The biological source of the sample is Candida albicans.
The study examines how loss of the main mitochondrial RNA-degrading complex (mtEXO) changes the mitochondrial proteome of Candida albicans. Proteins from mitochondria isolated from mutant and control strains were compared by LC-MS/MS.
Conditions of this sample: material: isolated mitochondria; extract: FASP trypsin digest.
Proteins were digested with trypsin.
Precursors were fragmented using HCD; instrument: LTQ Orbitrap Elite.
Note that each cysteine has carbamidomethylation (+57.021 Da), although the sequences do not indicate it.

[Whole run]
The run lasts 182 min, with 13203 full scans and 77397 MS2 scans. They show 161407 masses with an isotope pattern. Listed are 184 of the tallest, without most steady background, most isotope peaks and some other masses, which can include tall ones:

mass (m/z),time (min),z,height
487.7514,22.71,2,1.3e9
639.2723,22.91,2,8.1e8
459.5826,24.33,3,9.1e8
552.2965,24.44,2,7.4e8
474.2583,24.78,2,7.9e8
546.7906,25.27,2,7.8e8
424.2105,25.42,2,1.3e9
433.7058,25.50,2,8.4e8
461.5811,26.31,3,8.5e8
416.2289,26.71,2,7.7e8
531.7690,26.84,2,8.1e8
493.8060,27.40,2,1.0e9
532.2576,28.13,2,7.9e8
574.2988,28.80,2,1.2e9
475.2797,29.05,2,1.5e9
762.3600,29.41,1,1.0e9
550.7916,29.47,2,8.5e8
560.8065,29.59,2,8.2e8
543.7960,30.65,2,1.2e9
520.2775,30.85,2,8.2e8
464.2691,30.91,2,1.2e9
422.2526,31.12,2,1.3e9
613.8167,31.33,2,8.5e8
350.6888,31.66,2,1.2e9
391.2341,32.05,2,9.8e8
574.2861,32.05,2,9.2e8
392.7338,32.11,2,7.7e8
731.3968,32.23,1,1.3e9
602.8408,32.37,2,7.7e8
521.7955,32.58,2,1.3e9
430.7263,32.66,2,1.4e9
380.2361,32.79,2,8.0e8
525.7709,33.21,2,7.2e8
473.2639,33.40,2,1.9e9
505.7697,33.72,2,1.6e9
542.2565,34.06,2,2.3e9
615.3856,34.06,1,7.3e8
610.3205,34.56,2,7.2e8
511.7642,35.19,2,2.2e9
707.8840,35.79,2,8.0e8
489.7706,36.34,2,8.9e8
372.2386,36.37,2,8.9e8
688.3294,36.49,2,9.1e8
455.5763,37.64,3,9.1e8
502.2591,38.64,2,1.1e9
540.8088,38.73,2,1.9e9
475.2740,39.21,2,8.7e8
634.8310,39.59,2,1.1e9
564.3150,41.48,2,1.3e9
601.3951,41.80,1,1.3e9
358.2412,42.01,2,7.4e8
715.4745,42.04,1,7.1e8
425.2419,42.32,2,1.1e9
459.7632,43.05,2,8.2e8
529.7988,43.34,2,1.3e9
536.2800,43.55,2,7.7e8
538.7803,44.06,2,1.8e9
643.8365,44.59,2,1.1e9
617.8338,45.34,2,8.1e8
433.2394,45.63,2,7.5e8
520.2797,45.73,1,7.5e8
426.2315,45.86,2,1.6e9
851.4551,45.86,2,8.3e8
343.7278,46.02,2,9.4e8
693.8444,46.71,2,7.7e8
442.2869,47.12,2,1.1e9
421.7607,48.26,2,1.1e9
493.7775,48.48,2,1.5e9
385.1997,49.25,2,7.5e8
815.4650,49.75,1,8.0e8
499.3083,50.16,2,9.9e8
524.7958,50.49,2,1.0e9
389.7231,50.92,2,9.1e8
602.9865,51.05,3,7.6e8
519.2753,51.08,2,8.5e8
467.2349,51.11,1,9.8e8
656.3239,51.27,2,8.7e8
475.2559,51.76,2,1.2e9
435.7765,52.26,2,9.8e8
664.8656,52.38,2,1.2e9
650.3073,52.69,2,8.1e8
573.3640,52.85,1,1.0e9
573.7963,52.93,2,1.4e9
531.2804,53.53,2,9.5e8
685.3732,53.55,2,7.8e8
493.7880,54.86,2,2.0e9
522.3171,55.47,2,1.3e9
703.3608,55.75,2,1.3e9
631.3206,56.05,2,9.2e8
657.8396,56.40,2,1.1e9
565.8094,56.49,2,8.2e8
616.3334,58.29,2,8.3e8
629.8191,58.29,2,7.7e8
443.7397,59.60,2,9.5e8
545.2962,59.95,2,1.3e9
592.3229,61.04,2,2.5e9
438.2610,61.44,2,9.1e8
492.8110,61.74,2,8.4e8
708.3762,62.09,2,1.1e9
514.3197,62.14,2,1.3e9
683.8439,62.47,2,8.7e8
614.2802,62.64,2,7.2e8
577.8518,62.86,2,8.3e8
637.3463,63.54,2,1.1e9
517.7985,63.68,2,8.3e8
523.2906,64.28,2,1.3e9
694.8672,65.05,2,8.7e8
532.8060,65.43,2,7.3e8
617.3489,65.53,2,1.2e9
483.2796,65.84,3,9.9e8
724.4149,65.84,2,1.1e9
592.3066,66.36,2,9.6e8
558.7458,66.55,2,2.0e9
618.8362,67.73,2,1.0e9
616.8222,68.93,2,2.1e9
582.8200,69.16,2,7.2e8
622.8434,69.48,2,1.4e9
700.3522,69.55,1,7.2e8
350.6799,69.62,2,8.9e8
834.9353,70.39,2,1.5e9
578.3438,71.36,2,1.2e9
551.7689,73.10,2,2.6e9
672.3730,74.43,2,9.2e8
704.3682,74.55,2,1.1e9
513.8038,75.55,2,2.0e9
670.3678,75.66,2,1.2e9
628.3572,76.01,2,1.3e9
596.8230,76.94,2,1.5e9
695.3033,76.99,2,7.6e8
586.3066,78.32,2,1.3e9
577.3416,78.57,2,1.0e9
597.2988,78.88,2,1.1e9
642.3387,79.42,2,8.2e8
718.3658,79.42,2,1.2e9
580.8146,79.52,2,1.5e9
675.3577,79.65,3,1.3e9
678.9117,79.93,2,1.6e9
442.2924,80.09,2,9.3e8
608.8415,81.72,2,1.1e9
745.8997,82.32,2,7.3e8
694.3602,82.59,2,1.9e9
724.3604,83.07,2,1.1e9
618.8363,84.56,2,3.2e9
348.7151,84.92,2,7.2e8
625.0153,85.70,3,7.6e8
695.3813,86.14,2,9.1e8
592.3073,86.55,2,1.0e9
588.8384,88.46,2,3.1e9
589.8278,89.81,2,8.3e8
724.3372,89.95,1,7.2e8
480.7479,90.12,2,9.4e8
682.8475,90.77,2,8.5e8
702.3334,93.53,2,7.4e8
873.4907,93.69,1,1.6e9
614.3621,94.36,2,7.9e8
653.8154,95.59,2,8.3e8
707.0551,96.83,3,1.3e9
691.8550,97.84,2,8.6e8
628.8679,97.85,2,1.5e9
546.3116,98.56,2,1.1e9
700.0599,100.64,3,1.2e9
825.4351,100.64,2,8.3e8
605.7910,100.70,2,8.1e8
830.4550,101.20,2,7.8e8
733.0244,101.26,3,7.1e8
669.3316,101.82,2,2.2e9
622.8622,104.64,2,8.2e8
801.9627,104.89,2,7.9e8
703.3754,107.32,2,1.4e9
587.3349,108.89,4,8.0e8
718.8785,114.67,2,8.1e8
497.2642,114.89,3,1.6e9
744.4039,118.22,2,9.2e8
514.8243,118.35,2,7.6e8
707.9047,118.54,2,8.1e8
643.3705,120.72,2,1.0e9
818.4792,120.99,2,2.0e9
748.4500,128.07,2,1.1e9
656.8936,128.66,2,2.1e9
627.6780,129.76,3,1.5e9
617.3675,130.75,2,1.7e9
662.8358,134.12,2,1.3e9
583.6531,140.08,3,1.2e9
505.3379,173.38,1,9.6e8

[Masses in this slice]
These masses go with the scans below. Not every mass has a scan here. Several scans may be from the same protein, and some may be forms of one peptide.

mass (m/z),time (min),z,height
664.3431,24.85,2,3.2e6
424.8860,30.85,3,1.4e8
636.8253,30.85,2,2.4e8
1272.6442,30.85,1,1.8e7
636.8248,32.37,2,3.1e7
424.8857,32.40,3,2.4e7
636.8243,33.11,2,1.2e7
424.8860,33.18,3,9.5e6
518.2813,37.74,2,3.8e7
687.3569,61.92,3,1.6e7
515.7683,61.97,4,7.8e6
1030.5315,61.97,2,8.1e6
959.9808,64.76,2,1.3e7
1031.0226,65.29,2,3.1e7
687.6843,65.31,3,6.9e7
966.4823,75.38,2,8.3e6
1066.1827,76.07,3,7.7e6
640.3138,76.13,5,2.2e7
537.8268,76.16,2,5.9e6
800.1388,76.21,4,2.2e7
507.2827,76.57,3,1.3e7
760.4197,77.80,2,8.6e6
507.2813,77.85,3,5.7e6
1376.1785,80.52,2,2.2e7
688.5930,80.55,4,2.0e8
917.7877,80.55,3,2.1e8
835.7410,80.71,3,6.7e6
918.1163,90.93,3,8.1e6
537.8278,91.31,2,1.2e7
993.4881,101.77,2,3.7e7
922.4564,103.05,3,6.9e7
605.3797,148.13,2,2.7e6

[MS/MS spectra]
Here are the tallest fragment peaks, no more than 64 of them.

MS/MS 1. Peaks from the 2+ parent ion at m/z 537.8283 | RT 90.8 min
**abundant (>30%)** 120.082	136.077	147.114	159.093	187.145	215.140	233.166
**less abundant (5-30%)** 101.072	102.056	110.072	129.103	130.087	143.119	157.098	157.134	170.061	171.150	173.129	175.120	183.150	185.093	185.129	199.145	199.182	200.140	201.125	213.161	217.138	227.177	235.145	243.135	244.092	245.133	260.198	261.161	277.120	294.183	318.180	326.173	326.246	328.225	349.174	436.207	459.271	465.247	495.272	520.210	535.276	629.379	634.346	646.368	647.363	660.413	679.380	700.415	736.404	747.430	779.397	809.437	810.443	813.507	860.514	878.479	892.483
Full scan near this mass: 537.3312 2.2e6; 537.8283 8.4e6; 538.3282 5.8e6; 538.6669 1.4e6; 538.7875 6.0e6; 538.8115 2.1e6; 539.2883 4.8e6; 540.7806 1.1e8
Explained peaks: 129.103 (y1-H2O) | 130.087 (y1-NH3) | 147.114 (y1) | 187.145 (a2) | 215.140 (b2) | 326.246 (int. LIV) | 328.225 (b3) | 349.174 (y3) | 436.207 (y4) | 535.276 (y5) | 634.346 (y6) | 747.430 (y7) | 813.507 (b8) | 860.514 (y8)
Best hit: TLLIVVSSDK (prob. 99%)
Source protein: ATP synthase subunit gamma (ATP3, A0A1D8PRY3)

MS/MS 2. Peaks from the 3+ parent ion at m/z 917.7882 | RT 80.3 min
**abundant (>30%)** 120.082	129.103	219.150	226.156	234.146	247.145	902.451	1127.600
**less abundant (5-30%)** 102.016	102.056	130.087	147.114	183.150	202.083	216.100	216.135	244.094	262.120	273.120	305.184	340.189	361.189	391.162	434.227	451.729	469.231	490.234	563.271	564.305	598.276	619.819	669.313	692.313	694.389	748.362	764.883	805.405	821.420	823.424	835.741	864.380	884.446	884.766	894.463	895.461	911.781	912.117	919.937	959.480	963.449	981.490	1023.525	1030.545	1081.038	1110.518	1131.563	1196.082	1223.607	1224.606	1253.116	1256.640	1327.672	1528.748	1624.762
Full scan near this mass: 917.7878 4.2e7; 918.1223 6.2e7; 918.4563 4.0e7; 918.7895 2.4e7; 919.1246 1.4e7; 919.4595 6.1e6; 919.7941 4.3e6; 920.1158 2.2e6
Explained peaks: 102.056 (Imm-E) | 120.082 (Imm-F) | 129.103 (y1-H2O) | 130.087 (y1-NH3) | 147.114 (y1) | 202.083 (int. SN) | 216.100 (int. NE-CO) | 216.135 (y2-H2O) | 219.150 (a2) | 226.156 (int. PK) | 234.146 (y2) | 244.094 (int. NE) | 247.145 (b2) | 262.120 (int. FN) | 273.120 (int. SNA) | 305.184 (y3) | 340.189 (int. PIE) | 361.189 (b3) | 391.162 (int. FNE) | 434.227 (y4) | 451.729 (y8^2) | 469.231 (int. PIEE) | 490.234 (b4) | 563.271 (y5) | 564.305 (y10^2) | 598.276 (int. PIEEE) | 619.819 (y11-H2O^2) | 669.313 (int. PIEEEA) | 692.313 (y6) | 748.362 (b13^2) | 764.883 (y14^2) | 805.405 (y7) | 821.420 (y15^2) | 835.741 (y22^3) | 884.446 (y8-H2O) | 884.766 (y23^3) | 902.451 (y8) | 911.781 (p-H2O^3) | 912.117 (p-NH3^3) | 959.480 (y17^2) | 963.449 (b8) | 1023.525 (y18^2) | 1030.545 (y9) | 1081.038 (y19^2) | 1110.518 (b9) | 1127.600 (y10) | 1131.563 (y20^2) | 1196.082 (y21^2) | 1223.607 (b10) | 1224.606 (b10 iso1) | 1253.116 (y22^2) | 1256.640 (y11) | 1327.672 (y12) | 1528.748 (y14) | 1624.762 (b14)
Best hit: VFNETDKEFLSNAEPKPIEEEASK (prob. 99%)
Source protein: ATP synthase subunit gamma (ATP3, A0A1D8PRY3)

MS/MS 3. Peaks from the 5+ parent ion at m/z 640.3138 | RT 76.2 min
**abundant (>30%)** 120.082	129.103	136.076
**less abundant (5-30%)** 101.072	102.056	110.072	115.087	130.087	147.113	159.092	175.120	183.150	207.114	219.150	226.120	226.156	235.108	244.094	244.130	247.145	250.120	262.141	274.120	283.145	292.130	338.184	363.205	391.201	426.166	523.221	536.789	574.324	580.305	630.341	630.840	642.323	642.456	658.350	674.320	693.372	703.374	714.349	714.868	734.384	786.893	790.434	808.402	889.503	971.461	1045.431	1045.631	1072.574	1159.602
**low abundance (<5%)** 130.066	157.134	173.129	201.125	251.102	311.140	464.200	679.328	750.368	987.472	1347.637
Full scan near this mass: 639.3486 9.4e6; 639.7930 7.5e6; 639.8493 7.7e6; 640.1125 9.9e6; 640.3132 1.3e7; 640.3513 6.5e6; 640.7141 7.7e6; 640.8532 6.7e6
Explained peaks: 102.056 (Imm-E) | 120.082 (Imm-F) | 129.103 (y1-H2O) | 130.087 (y1-NH3) | 147.113 (y1) | 219.150 (a2) | 244.130 (y2-H2O) | 247.145 (b2) | 262.141 (y2) | 464.200 (y4) | 674.320 (y12^2) | 679.328 (y6) | 750.368 (y7) | 786.893 (y14^2) | 987.472 (y18^2) | 1347.637 (y12)
Best hit: VFNETDKEFLSNAEPKPIEEEASKSDDK via the M+1 peak (prob. 90%)
Source protein: ATP synthase subunit gamma (ATP3, A0A1D8PRY3)

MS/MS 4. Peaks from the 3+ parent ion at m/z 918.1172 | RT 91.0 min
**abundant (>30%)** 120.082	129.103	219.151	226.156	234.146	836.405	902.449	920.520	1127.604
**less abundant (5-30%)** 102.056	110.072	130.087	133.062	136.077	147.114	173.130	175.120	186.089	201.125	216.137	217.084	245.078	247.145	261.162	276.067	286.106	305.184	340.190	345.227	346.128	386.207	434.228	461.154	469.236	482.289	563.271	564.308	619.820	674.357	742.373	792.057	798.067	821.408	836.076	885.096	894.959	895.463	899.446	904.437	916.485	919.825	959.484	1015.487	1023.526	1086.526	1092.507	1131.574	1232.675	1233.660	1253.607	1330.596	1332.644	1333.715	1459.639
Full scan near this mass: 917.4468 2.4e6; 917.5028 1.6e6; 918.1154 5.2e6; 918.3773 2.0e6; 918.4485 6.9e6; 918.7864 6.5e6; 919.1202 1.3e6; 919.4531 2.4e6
Compared with scan 2, the neutral mass is about 0.99 Da heavier. The peaks in common include that scan's y4, y5, y8, y10, y10^2, y17^2, y18^2 and y20^2. Moved by the same mass, divided by the ion's charge: scan 2's y22^2 to 1253.607, y22^3 to 836.076, y23^3 to 885.096.
Explained peaks: 102.056 (Imm-E) | 120.082 (Imm-F) | 129.103 (y1-H2O) | 130.087 (y1-NH3) | 147.114 (y1) | 173.130 (int. LS-CO) | 186.089 (int. NA) | 201.125 (int. LS) | 216.137 (y2-H2O) | 217.084 (int. TD) | 219.151 (a2) | 226.156 (int. PK) | 234.146 (y2) | 245.078 (int. N(+0.98)E) | 247.145 (b2) | 261.162 (int. FL) | 305.184 (y3) | 340.190 (int. PIE) | 346.128 (int. N(+0.98)ET) | 386.207 (int. LSNA) | 434.228 (y4) | 461.154 (int. N(+0.98)ETD) | 469.236 (int. PIEE) | 563.271 (y5) | 564.308 (y10^2) | 619.820 (y11-H2O^2) | 836.076 (y22^3) | 836.405 (y22^3 iso1) | 885.096 (y23^3) | 894.959 (y16^2) | 895.463 (y16^2 iso1) | 902.449 (y8) | 959.484 (y17^2) | 1023.526 (y18^2) | 1086.526 (b19-H2O^2) | 1127.604 (y10) | 1131.574 (y20^2) | 1253.607 (y22^2)
Best hit: VFN(+0.98)ETDKEFLSNAEPKPIEEEASK (prob. 85%); alternatively VFNETDKEFLSNAEPKPIEEEASK via the M+1 peak (prob. 10%)
Source protein: ATP synthase subunit gamma (ATP3, A0A1D8PRY3)

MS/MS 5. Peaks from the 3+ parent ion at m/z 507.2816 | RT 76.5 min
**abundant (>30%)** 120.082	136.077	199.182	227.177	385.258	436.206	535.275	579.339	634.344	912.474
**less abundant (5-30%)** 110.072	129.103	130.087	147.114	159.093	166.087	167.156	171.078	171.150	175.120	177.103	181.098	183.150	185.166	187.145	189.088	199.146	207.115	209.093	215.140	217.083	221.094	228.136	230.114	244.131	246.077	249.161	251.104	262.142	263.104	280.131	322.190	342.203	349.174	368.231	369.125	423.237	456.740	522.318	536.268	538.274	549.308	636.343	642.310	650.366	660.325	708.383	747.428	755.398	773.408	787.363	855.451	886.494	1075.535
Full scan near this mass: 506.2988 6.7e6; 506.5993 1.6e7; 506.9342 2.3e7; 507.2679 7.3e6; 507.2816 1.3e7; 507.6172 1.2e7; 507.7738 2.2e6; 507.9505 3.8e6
Against scan 1, the neutral mass is about 445.18 Da heavier. The peaks in common include scan 1's y1, y3, y4, y5, y6 and y7. Shifted by that mass: scan 1's b2 to 660.325 (b6 here), b3 to 773.408 (b7 here).
Explained peaks: 129.103 (y1-H2O) | 130.087 (y1-NH3) | 147.114 (y1) | 166.087 (y3-H2O^2) | 244.131 (y2-H2O) | 262.142 (y2) | 349.174 (y3) | 436.206 (y4) | 535.275 (y5) | 634.344 (y6) | 642.310 (b6-H2O) | 660.325 (b6) | 708.383 (y13-NH3^2) | 747.428 (y7) | 755.398 (b7-H2O) | 773.408 (b7) | 886.494 (b8)
Best hit: SDDKTLLIVVSSDK (prob. 99%)
Source protein: ATP synthase subunit gamma (ATP3, A0A1D8PRY3)
Apparently also in the isolation window: ILTDYGFEGHPLR [z=3] - 175.120 (y1) | 227.177 (b2) | 385.258 (y3) | 522.318 (y4) | 579.339 (y5) | 855.451 (y7) | 912.474 (y8) | 1075.535 (y9)

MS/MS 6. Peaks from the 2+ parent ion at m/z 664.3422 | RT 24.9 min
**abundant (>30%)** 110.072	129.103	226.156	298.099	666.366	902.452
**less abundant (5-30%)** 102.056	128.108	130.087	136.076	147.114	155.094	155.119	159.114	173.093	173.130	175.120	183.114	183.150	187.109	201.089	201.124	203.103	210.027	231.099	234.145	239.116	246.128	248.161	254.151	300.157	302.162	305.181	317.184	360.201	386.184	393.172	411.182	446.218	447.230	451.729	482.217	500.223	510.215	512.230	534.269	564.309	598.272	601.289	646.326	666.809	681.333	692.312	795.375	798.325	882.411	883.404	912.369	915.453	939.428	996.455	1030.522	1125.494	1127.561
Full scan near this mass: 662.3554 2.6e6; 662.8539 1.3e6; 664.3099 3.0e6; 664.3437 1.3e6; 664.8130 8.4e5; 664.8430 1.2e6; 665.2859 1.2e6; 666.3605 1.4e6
Compared with scan 2, the neutral mass is about 1423.67 Da lighter. Shared peaks include scan 2's y1, y2, y3, y6, y8, y8^2 and y10^2. Shifted by that mass: scan 2's b14 to 201.089 (b2 here).
Explained peaks: 102.056 (Imm-E) | 129.103 (y1-H2O) | 130.087 (y1-NH3) | 147.114 (y1) | 173.093 (a2) | 201.089 (b2) | 234.145 (y2) | 305.181 (y3) | 451.729 (y8^2) | 564.309 (y10^2) | 692.312 (y6) | 902.452 (y8)
Best hit: AEPKPIEEEASK (prob. 99%)
Source protein: ATP synthase subunit gamma (ATP3, A0A1D8PRY3)

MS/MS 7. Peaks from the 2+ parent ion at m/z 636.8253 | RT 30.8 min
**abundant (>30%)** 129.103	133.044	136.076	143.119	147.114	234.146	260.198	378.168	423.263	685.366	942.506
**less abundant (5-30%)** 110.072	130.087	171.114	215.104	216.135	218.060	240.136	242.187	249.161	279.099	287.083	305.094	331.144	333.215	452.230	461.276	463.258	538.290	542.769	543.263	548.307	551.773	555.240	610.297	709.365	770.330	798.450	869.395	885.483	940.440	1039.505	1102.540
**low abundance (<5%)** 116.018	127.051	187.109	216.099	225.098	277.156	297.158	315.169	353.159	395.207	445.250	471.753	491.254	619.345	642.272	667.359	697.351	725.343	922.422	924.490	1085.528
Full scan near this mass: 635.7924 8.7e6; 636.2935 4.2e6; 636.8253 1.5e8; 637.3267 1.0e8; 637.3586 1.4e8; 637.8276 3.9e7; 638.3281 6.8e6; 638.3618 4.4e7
Explained peaks: 110.072 (Imm-H) | 129.103 (y1-H2O) | 130.087 (y1-NH3) | 133.044 (Imm-C(cam)) | 143.119 (a2) | 147.114 (y1) | 171.114 (b2) | 187.109 (int. VS) | 216.099 (int. SQ) | 216.135 (y2-H2O) | 218.060 (int. CG) | 225.098 (int. HS) | 234.146 (y2) | 287.083 (int. CGS-H2O) | 297.158 (int. SQV-H2O) | 305.094 (int. CGS) | 315.169 (int. SQV) | 331.144 (b3) | 333.215 (y3) | 353.159 (int. HSQ) | 395.207 (int. GSIH) | 452.230 (int. HSQV) | 461.276 (y4) | 471.753 (y9^2) | 542.769 (y10-H2O^2) | 543.263 (y10-NH3^2) | 548.307 (y5) | 551.773 (y10^2) | 667.359 (y6-H2O) | 685.366 (y6) | 697.351 (a7) | 725.343 (b7) | 798.450 (y7) | 885.483 (y8) | 922.422 (b9-H2O) | 924.490 (y9-H2O) | 940.440 (b9) | 942.506 (y9) | 1039.505 (b10) | 1102.540 (y10)
Best hit: GLCGSIHSQVSK (prob. 99%)
Source protein: ATP synthase subunit gamma (ATP3, A0A1D8PRY3)

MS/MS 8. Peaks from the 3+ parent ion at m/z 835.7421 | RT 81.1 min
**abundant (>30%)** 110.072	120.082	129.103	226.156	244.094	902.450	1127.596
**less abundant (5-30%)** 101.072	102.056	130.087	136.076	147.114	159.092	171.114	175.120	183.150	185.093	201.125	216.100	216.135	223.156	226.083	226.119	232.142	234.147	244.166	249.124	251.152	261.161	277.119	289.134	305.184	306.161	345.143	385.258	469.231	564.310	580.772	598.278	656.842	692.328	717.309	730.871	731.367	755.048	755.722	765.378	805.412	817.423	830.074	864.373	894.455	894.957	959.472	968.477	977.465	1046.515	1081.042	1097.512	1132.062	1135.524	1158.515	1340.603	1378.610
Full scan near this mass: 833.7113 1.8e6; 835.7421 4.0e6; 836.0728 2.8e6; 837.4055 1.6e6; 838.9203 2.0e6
Against scan 2, this peptide measures about 246.14 Da lighter. Recurring here: that scan's y1, y2, y3, y8, y10, y10^2, y17^2 and y19^2. Moved by the same mass: scan 2's b4 to 244.094 (b2 here), b8 to 717.309 (b6 here), b9 to 864.373 (b7 here), b10 to 977.465 (b8 here), b14 to 1378.610 (b12 here).
Explained peaks: 102.056 (Imm-E) | 120.082 (Imm-F) | 129.103 (y1-H2O) | 130.087 (y1-NH3) | 147.114 (y1) | 201.125 (int. LS) | 216.100 (a2) | 216.135 (y2-H2O) | 226.083 (b2-H2O) | 226.156 (int. PK) | 234.147 (y2) | 244.094 (b2) | 249.124 (int. EF-CO) | 261.161 (int. FL) | 277.119 (int. EF) | 305.184 (y3) | 345.143 (b3) | 469.231 (int. PIEE) | 564.310 (y10^2) | 580.772 (b10-H2O^2) | 598.278 (int. PIEEE) | 717.309 (b6) | 830.074 (p-NH3^3) | 864.373 (b7) | 894.957 (y16^2) | 902.450 (y8) | 959.472 (y17^2) | 977.465 (b8) | 1081.042 (y19^2) | 1127.596 (y10) | 1378.610 (b12)
Best hit: NETDKEFLSNAEPKPIEEEASK (prob. 99%)
Source protein: ATP synthase subunit gamma (ATP3, A0A1D8PRY3)

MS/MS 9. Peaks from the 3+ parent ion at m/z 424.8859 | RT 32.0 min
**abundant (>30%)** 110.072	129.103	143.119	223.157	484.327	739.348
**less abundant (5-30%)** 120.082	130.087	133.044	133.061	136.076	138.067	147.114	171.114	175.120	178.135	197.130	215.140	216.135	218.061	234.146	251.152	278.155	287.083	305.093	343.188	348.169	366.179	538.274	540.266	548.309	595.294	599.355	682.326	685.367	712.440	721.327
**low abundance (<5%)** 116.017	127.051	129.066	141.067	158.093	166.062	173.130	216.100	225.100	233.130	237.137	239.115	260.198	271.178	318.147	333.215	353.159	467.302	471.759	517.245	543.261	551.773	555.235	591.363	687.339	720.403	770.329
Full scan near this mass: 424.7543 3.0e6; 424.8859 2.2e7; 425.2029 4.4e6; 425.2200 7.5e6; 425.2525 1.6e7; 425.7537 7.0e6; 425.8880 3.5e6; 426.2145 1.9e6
Same neutral mass as scan 7, in a different charge state. Shared peaks include that scan's b2, y1, y2, y3, y5, y6, y9^2 and y10^2.
Explained peaks: 110.072 (Imm-H) | 129.103 (y1-H2O) | 130.087 (y1-NH3) | 133.044 (Imm-C(cam)) | 143.119 (a2) | 147.114 (y1) | 171.114 (b2) | 216.135 (y2-H2O) | 234.146 (y2) | 287.083 (int. CGS-H2O) | 305.093 (int. CGS) | 333.215 (y3) | 343.188 (y6^2) | 353.159 (int. HSQ) | 471.759 (y9^2) | 543.261 (y10-NH3^2) | 548.309 (y5) | 551.773 (y10^2) | 685.367 (y6)
Best hit: GLCGSIHSQVSK (prob. 99%)
Source protein: ATP synthase subunit gamma (ATP3, A0A1D8PRY3)
Apparently also in the isolation window: HLDPVLR [z=2] - 175.120 (y1) | 251.152 (b2) | 366.179 (b3) | 484.327 (y4) | 599.355 (y5) | 712.440 (y6)

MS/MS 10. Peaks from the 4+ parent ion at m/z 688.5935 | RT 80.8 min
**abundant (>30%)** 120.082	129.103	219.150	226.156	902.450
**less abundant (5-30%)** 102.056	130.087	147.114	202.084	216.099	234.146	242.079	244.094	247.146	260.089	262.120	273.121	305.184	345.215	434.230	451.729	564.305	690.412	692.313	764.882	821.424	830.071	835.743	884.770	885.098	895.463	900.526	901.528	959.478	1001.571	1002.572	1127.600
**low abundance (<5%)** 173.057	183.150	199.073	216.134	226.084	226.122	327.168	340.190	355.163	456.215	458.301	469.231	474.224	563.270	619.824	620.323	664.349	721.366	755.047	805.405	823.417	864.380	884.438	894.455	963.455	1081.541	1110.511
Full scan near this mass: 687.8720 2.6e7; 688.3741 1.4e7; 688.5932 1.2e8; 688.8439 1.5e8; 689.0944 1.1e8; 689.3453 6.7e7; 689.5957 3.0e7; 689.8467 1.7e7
The same neutral mass as scan 2, in a different charge state and at about the same time. The peaks in common include scan 2's y8^2, y10, y10^2, y14^2, y15^2, y17^2, y22^3 and y23^3.
Explained peaks: 102.056 (Imm-E) | 120.082 (Imm-F) | 129.103 (y1-H2O) | 130.087 (y1-NH3) | 147.114 (y1) | 202.084 (int. SN) | 216.099 (int. NE-CO) | 216.134 (y2-H2O) | 219.150 (a2) | 226.084 (int. NE-H2O) | 226.156 (int. PK) | 234.146 (y2) | 244.094 (int. NE) | 247.146 (b2) | 262.120 (int. FN) | 273.121 (int. SNA) | 305.184 (y3) | 340.190 (int. PIE) | 434.230 (y4) | 451.729 (y8^2) | 469.231 (int. PIEE) | 474.224 (int. ETDK) | 563.270 (y5) | 564.305 (y10^2) | 619.824 (y11-H2O^2) | 620.323 (y11-H2O^2 iso1) | 664.349 (y12^2) | 692.313 (y6) | 721.366 (y13^2) | 764.882 (y14^2) | 805.405 (y7) | 821.424 (y15^2) | 835.743 (y22^3) | 884.438 (y8-H2O) | 884.770 (y23^3) | 885.098 (y23^3 iso1) | 902.450 (y8) | 959.478 (y17^2) | 963.455 (b8) | 1110.511 (b9) | 1127.600 (y10)
Best hit: VFNETDKEFLSNAEPKPIEEEASK (prob. 99%)
Source protein: ATP synthase subunit gamma (ATP3, A0A1D8PRY3)

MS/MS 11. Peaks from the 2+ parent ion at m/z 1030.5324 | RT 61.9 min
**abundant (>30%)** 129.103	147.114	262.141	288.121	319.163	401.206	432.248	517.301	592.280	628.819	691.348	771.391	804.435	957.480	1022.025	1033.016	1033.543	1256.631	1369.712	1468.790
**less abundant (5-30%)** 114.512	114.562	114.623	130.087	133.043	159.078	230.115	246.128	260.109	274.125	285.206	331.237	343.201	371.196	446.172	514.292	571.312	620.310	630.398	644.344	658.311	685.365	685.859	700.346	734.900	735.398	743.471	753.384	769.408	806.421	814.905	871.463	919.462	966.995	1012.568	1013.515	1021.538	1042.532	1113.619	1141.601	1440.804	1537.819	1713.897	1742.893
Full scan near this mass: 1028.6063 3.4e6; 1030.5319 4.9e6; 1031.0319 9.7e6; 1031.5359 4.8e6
Explained peaks: 129.103 (y1-H2O) | 130.087 (y1-NH3) | 133.043 (Imm-C(cam)) | 147.114 (y1) | 246.128 (int. CI-CO) | 260.109 (int. VC) | 262.141 (y2) | 274.125 (int. CI) | 285.206 (b2) | 319.163 (y3) | 432.248 (y4) | 446.172 (int. CIGD) | 571.312 (b10^2) | 592.280 (y5) | 620.310 (b11-NH3^2) | 628.819 (b11^2) | 644.344 (b5) | 685.365 (b12^2) | 691.348 (y6) | 700.346 (y13-NH3^2) | 734.900 (b13^2) | 735.398 (b13^2 iso1) | 804.435 (y7) | 814.905 (b14^2) | 871.463 (b7) | 919.462 (y8) | 957.480 (b17^2) | 1021.538 (p-H2O^2) | 1022.025 (p-NH3^2) | 1042.532 (b9) | 1141.601 (b10) | 1256.631 (b11) | 1369.712 (b12) | 1468.790 (b13)
Best hit: KRTEELNGNVDIVCIGDK (prob. 99%)
Source protein: ATP synthase subunit gamma (ATP3, A0A1D8PRY3)

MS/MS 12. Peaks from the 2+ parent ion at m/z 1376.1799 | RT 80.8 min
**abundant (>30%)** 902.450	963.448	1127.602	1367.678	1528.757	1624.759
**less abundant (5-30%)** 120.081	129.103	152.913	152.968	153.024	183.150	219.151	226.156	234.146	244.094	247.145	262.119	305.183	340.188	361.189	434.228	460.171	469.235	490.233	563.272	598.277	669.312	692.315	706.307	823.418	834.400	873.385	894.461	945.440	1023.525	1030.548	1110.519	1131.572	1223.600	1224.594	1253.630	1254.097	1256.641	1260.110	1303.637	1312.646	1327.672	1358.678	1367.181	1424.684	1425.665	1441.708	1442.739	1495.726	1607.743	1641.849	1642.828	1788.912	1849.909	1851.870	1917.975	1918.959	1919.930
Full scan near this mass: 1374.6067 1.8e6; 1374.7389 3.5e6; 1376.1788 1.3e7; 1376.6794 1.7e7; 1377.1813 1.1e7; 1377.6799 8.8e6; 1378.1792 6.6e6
Same neutral mass as scan 10, at another charge and at about the same time. Recurring here: that scan's b9, y2, y3, y4, y5, y6, y8 and y10.
Explained peaks: 120.081 (Imm-F) | 129.103 (y1-H2O) | 219.151 (a2) | 226.156 (int. PK) | 234.146 (y2) | 244.094 (int. NE) | 247.145 (b2) | 262.119 (int. FN) | 305.183 (y3) | 340.188 (int. PIE) | 361.189 (b3) | 434.228 (y4) | 460.171 (int. NETD) | 469.235 (int. PIEE) | 490.233 (b4) | 563.272 (y5) | 598.277 (int. PIEEE) | 669.312 (int. PIEEEA) | 692.315 (y6) | 706.307 (b6) | 834.400 (b7) | 902.450 (y8) | 945.440 (b8-H2O) | 963.448 (b8) | 1023.525 (y18^2) | 1030.548 (y9) | 1110.519 (b9) | 1127.602 (y10) | 1131.572 (y20^2) | 1223.600 (b10) | 1224.594 (b10 iso1) | 1256.641 (y11) | 1327.672 (y12) | 1367.181 (p-H2O^2) | 1367.678 (p-NH3^2) | 1424.684 (b12) | 1495.726 (b13) | 1528.757 (y14) | 1607.743 (b14-NH3) | 1624.759 (b14) | 1641.849 (y15) | 1788.912 (y16) | 1849.909 (b16) | 1917.975 (y17)
Best hit: VFNETDKEFLSNAEPKPIEEEASK (prob. 99%)
Source protein: ATP synthase subunit gamma (ATP3, A0A1D8PRY3)

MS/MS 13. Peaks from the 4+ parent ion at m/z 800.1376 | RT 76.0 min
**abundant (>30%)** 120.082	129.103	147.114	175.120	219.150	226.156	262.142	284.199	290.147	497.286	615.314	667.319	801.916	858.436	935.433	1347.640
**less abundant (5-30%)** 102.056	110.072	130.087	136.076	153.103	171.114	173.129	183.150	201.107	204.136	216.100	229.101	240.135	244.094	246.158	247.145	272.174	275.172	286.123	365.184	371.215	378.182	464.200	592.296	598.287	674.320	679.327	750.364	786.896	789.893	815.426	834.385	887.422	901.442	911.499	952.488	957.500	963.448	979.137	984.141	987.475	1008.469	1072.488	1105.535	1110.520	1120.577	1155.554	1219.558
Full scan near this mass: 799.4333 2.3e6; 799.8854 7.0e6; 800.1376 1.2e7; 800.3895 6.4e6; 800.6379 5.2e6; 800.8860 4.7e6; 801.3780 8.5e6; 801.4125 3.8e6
Explained peaks: 102.056 (Imm-E) | 120.082 (Imm-F) | 129.103 (y1-H2O) | 130.087 (y1-NH3) | 147.114 (y1) | 219.150 (a2) | 247.145 (b2) | 262.142 (y2) | 464.200 (y4) | 592.296 (y5) | 674.320 (y12^2) | 679.327 (y6) | 750.364 (y7) | 786.896 (y14^2) | 935.433 (y17-NH3^2) | 963.448 (b8) | 979.137 (b26^3) | 984.141 (y26^3) | 987.475 (y18^2) | 1110.520 (b9) | 1347.640 (y12)
Best hit: VFNETDKEFLSNAEPKPIEEEASKSDDK via the M+1 peak (prob. 90%)
Source protein: ATP synthase subunit gamma (ATP3, A0A1D8PRY3)

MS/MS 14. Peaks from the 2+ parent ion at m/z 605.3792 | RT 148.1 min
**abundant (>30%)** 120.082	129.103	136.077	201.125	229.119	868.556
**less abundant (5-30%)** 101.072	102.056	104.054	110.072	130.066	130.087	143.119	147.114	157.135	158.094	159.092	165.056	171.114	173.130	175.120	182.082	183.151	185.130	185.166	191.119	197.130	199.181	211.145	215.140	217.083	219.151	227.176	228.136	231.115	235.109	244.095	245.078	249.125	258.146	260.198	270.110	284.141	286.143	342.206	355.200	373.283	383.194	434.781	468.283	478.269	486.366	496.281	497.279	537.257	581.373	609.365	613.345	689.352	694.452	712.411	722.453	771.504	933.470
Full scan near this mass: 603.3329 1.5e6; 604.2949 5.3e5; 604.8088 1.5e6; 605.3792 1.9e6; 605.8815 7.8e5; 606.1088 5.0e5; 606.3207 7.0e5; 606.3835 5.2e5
Explained peaks: 129.103 (y1-H2O) | 130.087 (y1-NH3) | 147.114 (y1) | 201.125 (a2) | 229.119 (b2) | 260.198 (y2) | 270.110 (int. PGD) | 286.143 (int. GDI) | 342.206 (b3) | 373.283 (y3) | 383.194 (int. IPGD) | 434.781 (y8^2) | 468.283 (a5) | 478.269 (b5-H2O) | 486.366 (y4) | 496.281 (b5) | 609.365 (int. PGDILL) | 771.504 (y7) | 868.556 (y8)
Best hit: DLIPGDILLLK (prob. 99%)
Source protein: Mitotic regulator (LTE1, A0A1D8PHR4)

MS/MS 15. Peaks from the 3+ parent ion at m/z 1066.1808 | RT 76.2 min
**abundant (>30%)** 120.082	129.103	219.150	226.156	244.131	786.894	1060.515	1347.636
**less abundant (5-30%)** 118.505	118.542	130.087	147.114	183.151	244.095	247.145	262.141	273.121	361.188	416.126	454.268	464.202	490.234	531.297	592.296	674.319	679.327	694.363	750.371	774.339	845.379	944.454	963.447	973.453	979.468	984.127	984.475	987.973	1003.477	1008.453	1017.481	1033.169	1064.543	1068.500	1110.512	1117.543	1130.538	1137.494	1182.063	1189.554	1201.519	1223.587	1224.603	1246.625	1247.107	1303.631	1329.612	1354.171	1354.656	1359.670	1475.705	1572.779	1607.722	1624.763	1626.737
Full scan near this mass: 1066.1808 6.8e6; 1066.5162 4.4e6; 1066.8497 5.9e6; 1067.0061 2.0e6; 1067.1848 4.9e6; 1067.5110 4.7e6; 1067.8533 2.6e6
Relative to scan 12, the neutral mass is about 445.18 Da heavier. Recurring here: scan 12's b2, b3, b4, b8, b9, b10 and b14. Moved by the same mass: scan 12's y2 to 679.327 (y6 here), y3 to 750.371 (y7 here), y5 to 1008.453 (y9 here), y6 to 1137.494 (y10 here), y8 to 1347.636 (y12 here).
Explained peaks: 120.082 (Imm-F) | 129.103 (y1-H2O) | 130.087 (y1-NH3) | 147.114 (y1) | 219.150 (a2) | 226.156 (int. PK) | 244.095 (int. NE) | 244.131 (y2-H2O) | 247.145 (b2) | 262.141 (y2) | 273.121 (int. SNA) | 361.188 (b3) | 464.202 (y4) | 490.234 (b4) | 592.296 (y5) | 674.319 (y12^2) | 679.327 (y6) | 750.371 (y7) | 786.894 (y14^2) | 963.447 (b8) | 1008.453 (y9) | 1060.515 (p-NH3^3) | 1110.512 (b9) | 1117.543 (y20^2) | 1137.494 (y10) | 1182.063 (y21^2) | 1223.587 (b10) | 1303.631 (y23^2) | 1329.612 (y12-H2O) | 1347.636 (y12) | 1354.171 (y24^2) | 1572.779 (y14) | 1607.722 (b14-NH3) | 1624.763 (b14)
Best hit: VFNETDKEFLSNAEPKPIEEEASKSDDK (prob. 99%)
Source protein: ATP synthase subunit gamma (ATP3, A0A1D8PRY3)
Apparently also in the isolation window: YSTGDHLAVWPSNSDENIK [z=2] - 845.379 (b8) | 944.454 (b9) | 1003.477 (y9) | 1130.538 (b10) | 1189.554 (y10)

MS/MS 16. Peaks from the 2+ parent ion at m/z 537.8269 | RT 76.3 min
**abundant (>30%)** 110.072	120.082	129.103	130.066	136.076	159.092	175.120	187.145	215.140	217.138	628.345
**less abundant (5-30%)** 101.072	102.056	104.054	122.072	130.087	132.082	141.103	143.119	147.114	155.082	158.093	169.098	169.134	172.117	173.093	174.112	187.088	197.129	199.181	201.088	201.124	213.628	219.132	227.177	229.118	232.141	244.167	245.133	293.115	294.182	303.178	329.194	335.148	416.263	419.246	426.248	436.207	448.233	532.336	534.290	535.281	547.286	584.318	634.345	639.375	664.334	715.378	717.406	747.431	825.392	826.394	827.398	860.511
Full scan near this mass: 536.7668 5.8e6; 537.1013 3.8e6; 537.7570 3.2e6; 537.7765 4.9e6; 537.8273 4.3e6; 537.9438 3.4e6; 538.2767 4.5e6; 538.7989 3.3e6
Same precursor as scan 1, but 14 min earlier. Recurring here: scan 1's b2, y1, y4, y5, y6, y7 and y8.
Explained peaks: 129.103 (y1-H2O) | 130.087 (y1-NH3) | 147.114 (y1) | 187.145 (a2) | 197.129 (b2-H2O) | 215.140 (b2) | 436.207 (y4) | 535.281 (y5) | 634.345 (y6) | 747.431 (y7) | 860.511 (y8)
Best hit: TLLIVVSSDK (prob. 99%)
Source protein: ATP synthase subunit gamma (ATP3, A0A1D8PRY3)

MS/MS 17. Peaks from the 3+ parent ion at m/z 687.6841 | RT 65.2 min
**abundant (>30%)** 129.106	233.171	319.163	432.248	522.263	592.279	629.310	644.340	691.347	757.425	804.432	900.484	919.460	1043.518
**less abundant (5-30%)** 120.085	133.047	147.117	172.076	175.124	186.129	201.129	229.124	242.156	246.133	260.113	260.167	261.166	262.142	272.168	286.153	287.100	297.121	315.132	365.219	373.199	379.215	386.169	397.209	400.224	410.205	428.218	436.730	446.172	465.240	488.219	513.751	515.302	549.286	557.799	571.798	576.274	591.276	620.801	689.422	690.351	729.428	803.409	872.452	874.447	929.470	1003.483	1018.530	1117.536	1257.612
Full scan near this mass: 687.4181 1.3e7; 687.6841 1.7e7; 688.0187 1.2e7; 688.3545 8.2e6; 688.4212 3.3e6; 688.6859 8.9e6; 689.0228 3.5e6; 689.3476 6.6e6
Relative to scan 11, this peptide measures about 0.98 Da heavier. Shared peaks include that scan's b5, y2, y3, y4, y5, y6, y7 and y8. Shifted by that mass, divided by the ion's charge: scan 11's b7 to 872.452, b9 to 1043.518, b10^2 to 571.798, b11 to 1257.612, b11^2 to 629.310.
Explained peaks: 262.142 (y2) | 287.100 (int. N(+0.98)GN) | 319.163 (y3) | 379.215 (b6^2) | 386.169 (int. N(+0.98)GNV) | 428.218 (b7-NH3^2) | 432.248 (y4) | 436.730 (b7^2) | 446.172 (int. CIGD) | 465.240 (b8^2) | 488.219 (int. DIVC) | 513.751 (b9-NH3^2) | 515.302 (b4) | 522.263 (b9^2) | 571.798 (b10^2) | 592.279 (y5) | 620.801 (b11-NH3^2) | 629.310 (b11^2) | 644.340 (b5) | 691.347 (y6) | 729.428 (a6) | 757.425 (b6) | 804.432 (y7) | 872.452 (b7) | 919.460 (y8) | 929.470 (b8) | 1018.530 (y9) | 1043.518 (b9) | 1257.612 (b11)
Best hit: KRTEELN(+0.98)GNVDIVCIGDK (prob. 99%)
Source protein: ATP synthase subunit gamma (ATP3, A0A1D8PRY3)

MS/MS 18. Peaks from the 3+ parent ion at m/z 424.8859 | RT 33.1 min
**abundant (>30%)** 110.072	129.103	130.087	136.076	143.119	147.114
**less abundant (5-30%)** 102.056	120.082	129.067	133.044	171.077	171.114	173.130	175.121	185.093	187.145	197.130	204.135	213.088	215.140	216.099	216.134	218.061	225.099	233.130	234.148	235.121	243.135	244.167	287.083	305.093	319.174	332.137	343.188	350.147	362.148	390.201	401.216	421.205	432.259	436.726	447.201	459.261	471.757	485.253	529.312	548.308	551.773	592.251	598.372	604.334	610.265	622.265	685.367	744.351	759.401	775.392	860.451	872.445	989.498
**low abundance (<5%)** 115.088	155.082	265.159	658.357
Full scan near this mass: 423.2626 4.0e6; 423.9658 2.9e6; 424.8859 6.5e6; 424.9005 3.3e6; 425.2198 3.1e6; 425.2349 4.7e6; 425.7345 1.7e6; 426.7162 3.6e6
Same precursor as scan 9. Shared peaks include scan 9's b2, y1, y2, y5, y6, y6^2, y9^2 and y10^2.
Explained peaks: 110.072 (Imm-H) | 129.103 (y1-H2O) | 130.087 (y1-NH3) | 133.044 (Imm-C(cam)) | 143.119 (a2) | 147.114 (y1) | 171.114 (b2) | 216.134 (y2-H2O) | 234.148 (y2) | 287.083 (int. CGS-H2O) | 305.093 (int. CGS) | 343.188 (y6^2) | 471.757 (y9^2) | 548.308 (y5) | 551.773 (y10^2) | 685.367 (y6)
Best hit: GLCGSIHSQVSK (prob. 99%)
Source protein: ATP synthase subunit gamma (ATP3, A0A1D8PRY3)
Apparently also in the isolation window: LGIETTEPERK [z=3] - 432.259 (y3) | 529.312 (y4) | 658.357 (y5) | 759.401 (y6) | 860.451 (y7) | 989.498 (y8)

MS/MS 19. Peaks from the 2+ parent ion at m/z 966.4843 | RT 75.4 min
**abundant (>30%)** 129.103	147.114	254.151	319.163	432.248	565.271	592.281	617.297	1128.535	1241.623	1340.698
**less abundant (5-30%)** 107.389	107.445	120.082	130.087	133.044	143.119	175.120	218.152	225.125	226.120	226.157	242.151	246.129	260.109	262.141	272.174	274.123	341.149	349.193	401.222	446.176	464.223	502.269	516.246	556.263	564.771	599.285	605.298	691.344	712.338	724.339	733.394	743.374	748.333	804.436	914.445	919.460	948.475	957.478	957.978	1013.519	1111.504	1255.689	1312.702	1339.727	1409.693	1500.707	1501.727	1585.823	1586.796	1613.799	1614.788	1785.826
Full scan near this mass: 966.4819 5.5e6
Against scan 11, this peptide measures about 128.10 Da lighter. The peaks in common include that scan's y1, y2, y3, y4, y5, y6, y7 and y8. Moved by the same mass: that scan's b5 to 516.246 (b4 here), b7 to 743.374 (b6 here), b9 to 914.445 (b8 here), b10 to 1013.519 (b9 here), b11 to 1128.535 (b10 here).
Explained peaks: 129.103 (y1-H2O) | 130.087 (y1-NH3) | 133.044 (Imm-C(cam)) | 147.114 (y1) | 246.129 (int. CI-CO) | 260.109 (int. VC) | 262.141 (y2) | 274.123 (int. CI) | 319.163 (y3) | 432.248 (y4) | 446.176 (int. CIGD) | 516.246 (b4) | 556.263 (b10-NH3^2) | 564.771 (b10^2) | 565.271 (b10^2 iso1) | 592.281 (y5) | 691.344 (y6) | 743.374 (b6) | 804.436 (y7) | 914.445 (b8) | 919.460 (y8) | 957.478 (p-H2O^2) | 957.978 (p-NH3^2) | 1013.519 (b9) | 1111.504 (b10-NH3) | 1128.535 (b10) | 1241.623 (b11) | 1312.702 (a12) | 1340.698 (b12) | 1500.707 (b13) | 1613.799 (b14) | 1785.826 (b16)
Best hit: RTEELNGNVDIVCIGDK (prob. 99%)
Source protein: ATP synthase subunit gamma (ATP3, A0A1D8PRY3)

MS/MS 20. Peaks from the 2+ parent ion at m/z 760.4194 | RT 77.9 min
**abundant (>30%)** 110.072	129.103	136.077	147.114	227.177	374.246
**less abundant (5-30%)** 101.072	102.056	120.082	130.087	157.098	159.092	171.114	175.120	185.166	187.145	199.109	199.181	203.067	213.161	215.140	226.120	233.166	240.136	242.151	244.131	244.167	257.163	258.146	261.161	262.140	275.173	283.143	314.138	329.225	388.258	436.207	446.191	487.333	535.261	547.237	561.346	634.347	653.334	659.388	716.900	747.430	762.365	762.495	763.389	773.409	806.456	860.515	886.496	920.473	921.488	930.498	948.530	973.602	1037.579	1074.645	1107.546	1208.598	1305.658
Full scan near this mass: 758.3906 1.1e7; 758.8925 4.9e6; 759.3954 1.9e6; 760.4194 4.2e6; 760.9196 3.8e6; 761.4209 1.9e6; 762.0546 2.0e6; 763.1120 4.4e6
The same neutral mass as scan 5, at another charge. Recurring here: that scan's b7, b8, y1, y2, y4, y6 and y7.
Explained peaks: 129.103 (y1-H2O) | 130.087 (y1-NH3) | 147.114 (y1) | 203.067 (b2) | 244.131 (y2-H2O) | 262.140 (y2) | 436.207 (y4) | 446.191 (b4) | 547.237 (b5) | 634.347 (y6) | 659.388 (y12^2) | 716.900 (y13^2) | 747.430 (y7) | 773.409 (b7) | 860.515 (y8) | 886.496 (b8) | 973.602 (y9) | 1074.645 (y10)
Best hit: SDDKTLLIVVSSDK (prob. 99%)
Source protein: ATP synthase subunit gamma (ATP3, A0A1D8PRY3)

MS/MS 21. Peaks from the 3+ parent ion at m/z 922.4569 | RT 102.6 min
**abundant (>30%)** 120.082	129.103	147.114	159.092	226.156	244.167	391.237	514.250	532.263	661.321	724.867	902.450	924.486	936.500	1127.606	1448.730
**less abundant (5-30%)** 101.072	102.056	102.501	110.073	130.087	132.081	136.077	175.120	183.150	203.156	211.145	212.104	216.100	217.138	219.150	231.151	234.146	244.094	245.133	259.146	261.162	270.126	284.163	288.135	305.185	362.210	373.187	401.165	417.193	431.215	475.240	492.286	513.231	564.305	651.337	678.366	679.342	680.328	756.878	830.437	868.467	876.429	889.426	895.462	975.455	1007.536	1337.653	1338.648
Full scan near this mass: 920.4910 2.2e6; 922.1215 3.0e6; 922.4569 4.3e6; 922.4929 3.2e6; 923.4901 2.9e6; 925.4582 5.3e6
Explained peaks: 102.056 (Imm-E) | 120.082 (Imm-F) | 129.103 (y1-H2O) | 130.087 (y1-NH3) | 147.114 (y1) | 219.150 (a2) | 234.146 (y2) | 305.185 (y3) | 564.305 (y10^2) | 902.450 (y8) | 1127.606 (y10)
Best hit: VFNETD(+14.02)KEFLSNAEPKPIEEEASK (prob. 10%); alternatively VFNETDK(+14.02)EFLSNAEPKPIEEEASK (prob. 5%); alternatively VFNETDKE(+14.02)FLSNAEPKPIEEEASK (prob. 5%); alternatively VFNE(+14.02)TDKEFLSNAEPKPIEEEASK (prob. 5%); alternatively something unlisted (prob. 75%)
Source protein: ATP synthase subunit gamma (ATP3, A0A1D8PRY3), if the peptide is right

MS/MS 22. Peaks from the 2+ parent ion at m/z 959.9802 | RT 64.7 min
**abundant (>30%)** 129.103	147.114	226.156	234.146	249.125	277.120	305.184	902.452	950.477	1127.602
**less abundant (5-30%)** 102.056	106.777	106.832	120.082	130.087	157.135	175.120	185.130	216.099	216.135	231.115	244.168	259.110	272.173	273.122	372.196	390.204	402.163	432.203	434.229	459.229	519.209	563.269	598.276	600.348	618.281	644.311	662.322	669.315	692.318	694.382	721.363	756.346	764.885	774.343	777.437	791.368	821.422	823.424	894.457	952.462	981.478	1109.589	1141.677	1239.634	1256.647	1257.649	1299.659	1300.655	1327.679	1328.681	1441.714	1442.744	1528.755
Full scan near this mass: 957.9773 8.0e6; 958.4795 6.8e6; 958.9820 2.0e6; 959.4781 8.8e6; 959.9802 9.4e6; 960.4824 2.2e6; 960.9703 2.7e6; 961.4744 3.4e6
Explained peaks: 102.056 (a1) | 120.082 (Imm-F) | 129.103 (y1-H2O) | 130.087 (y1-NH3) | 147.114 (y1) | 216.135 (y2-H2O) | 226.156 (int. PK) | 234.146 (y2) | 249.125 (a2) | 259.110 (b2-H2O) | 273.122 (int. SNA) | 277.120 (b2) | 305.184 (y3) | 372.196 (b3-H2O) | 390.204 (b3) | 402.163 (int. SNAE) | 434.229 (y4) | 459.229 (b4-H2O) | 563.269 (y5) | 598.276 (int. PIEEE) | 644.311 (b6-H2O) | 662.322 (b6) | 669.315 (int. PIEEEA) | 692.318 (y6) | 694.382 (int. PKPIEE) | 721.363 (y13^2) | 764.885 (y14^2) | 774.343 (b7-NH3) | 791.368 (b7) | 821.422 (y15^2) | 902.452 (y8) | 950.477 (p-H2O^2) | 1109.589 (y10-H2O) | 1127.602 (y10) | 1239.634 (y11-NH3) | 1256.647 (y11) | 1257.649 (y11 iso1) | 1327.679 (y12) | 1328.681 (y12 iso1) | 1441.714 (y13) | 1528.755 (y14)
Best hit: EFLSNAEPKPIEEEASK via the M+1 peak (prob. 99%)
Source protein: ATP synthase subunit gamma (ATP3, A0A1D8PRY3)

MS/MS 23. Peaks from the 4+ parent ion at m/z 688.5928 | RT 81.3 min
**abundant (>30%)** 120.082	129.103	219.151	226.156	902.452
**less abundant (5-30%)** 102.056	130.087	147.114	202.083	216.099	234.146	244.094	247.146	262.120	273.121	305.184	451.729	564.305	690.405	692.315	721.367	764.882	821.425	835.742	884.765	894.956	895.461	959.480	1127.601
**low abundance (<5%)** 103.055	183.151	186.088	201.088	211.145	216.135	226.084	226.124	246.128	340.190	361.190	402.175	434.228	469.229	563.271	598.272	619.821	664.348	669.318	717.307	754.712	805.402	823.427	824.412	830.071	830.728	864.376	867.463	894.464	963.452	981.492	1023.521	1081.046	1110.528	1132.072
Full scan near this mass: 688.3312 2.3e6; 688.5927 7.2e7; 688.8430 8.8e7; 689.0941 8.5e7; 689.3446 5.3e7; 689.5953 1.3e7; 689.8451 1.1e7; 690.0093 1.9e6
Same neutral mass as scan 2, in a different charge state. Shared peaks include that scan's y10^2, y14^2, y15^2, y17^2, y18^2, y19^2, y22^3 and y23^3.
Explained peaks: 102.056 (Imm-E) | 120.082 (Imm-F) | 129.103 (y1-H2O) | 130.087 (y1-NH3) | 147.114 (y1) | 183.151 (int. PI-CO) | 186.088 (int. NA) | 201.088 (int. AE) | 202.083 (int. SN) | 211.145 (int. PI) | 216.099 (int. NE-CO) | 216.135 (y2-H2O) | 219.151 (a2) | 226.084 (int. NE-H2O) | 226.156 (int. PK) | 234.146 (y2) | 244.094 (int. NE) | 247.146 (b2) | 262.120 (int. FN) | 273.121 (int. SNA) | 305.184 (y3) | 340.190 (int. PIE) | 361.190 (b3) | 434.228 (y4) | 451.729 (y8^2) | 469.229 (int. PIEE) | 563.271 (y5) | 564.305 (y10^2) | 598.272 (int. PIEEE) | 619.821 (y11-H2O^2) | 664.348 (y12^2) | 669.318 (int. PIEEEA) | 692.315 (y6) | 721.367 (y13^2) | 754.712 (y20^3) | 764.882 (y14^2) | 805.402 (y7) | 821.425 (y15^2) | 835.742 (y22^3) | 884.765 (y23^3) | 894.956 (y16^2) | 895.461 (y16^2 iso1) | 902.452 (y8) | 959.480 (y17^2) | 963.452 (b8) | 1023.521 (y18^2) | 1081.046 (y19^2) | 1110.528 (b9) | 1127.601 (y10)
Best hit: VFNETDKEFLSNAEPKPIEEEASK (prob. 99%)
Source protein: ATP synthase subunit gamma (ATP3, A0A1D8PRY3)

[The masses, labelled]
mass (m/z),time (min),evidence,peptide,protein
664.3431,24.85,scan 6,AEPKPIEEEASK,ATP3
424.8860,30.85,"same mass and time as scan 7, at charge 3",GLCGSIHSQVSK,ATP3
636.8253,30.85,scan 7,GLCGSIHSQVSK,ATP3
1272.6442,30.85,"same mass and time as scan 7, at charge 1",GLCGSIHSQVSK,ATP3
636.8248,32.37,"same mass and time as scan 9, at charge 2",GLCGSIHSQVSK,ATP3
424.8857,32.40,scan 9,GLCGSIHSQVSK,ATP3
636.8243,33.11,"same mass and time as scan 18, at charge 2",GLCGSIHSQVSK,ATP3
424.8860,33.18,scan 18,GLCGSIHSQVSK,ATP3
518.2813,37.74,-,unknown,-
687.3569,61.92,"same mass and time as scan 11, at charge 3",KRTEELNGNVDIVCIGDK,ATP3
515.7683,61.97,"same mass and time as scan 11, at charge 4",KRTEELNGNVDIVCIGDK,ATP3
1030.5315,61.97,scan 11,KRTEELNGNVDIVCIGDK,ATP3
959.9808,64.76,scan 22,EFLSNAEPKPIEEEASK via the M+1 peak,ATP3
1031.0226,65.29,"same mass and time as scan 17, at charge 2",KRTEELN(+0.98)GNVDIVCIGDK,ATP3
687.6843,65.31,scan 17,KRTEELN(+0.98)GNVDIVCIGDK,ATP3
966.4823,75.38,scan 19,RTEELNGNVDIVCIGDK,ATP3
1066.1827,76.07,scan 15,VFNETDKEFLSNAEPKPIEEEASKSDDK,ATP3
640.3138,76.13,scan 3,VFNETDKEFLSNAEPKPIEEEASKSDDK via the M+1 peak,ATP3
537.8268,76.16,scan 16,TLLIVVSSDK,ATP3
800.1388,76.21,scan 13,VFNETDKEFLSNAEPKPIEEEASKSDDK via the M+1 peak,ATP3
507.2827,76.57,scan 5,SDDKTLLIVVSSDK,ATP3
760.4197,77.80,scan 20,SDDKTLLIVVSSDK,ATP3
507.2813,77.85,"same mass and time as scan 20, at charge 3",SDDKTLLIVVSSDK,ATP3
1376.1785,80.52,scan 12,VFNETDKEFLSNAEPKPIEEEASK,ATP3
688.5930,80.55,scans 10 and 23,VFNETDKEFLSNAEPKPIEEEASK,ATP3
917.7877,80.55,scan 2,VFNETDKEFLSNAEPKPIEEEASK,ATP3
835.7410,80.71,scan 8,NETDKEFLSNAEPKPIEEEASK,ATP3
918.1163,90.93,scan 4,VFN(+0.98)ETDKEFLSNAEPKPIEEEASK,ATP3
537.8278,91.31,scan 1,TLLIVVSSDK,ATP3
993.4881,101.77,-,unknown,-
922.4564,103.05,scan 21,VFNETD(+14.02)KEFLSNAEPKPIEEEASK (only a guess),"ATP3, if the peptide is right"
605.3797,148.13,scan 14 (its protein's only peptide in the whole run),DLIPGDILLLK,LTE1 (rests on one peptide)

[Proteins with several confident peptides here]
- Scans 1, 2, 3, 4, 5, 6, 7, 8, 9, 10, 11, 12, 13, 15, 16, 17, 18, 19, 20, 22 and 23: 10 peptides of ATP synthase subunit gamma (ATP3, A0A1D8PRY3). These scans cover residues 63-112 and 116-133 of its 294 residues. Scan 21 may belong here too.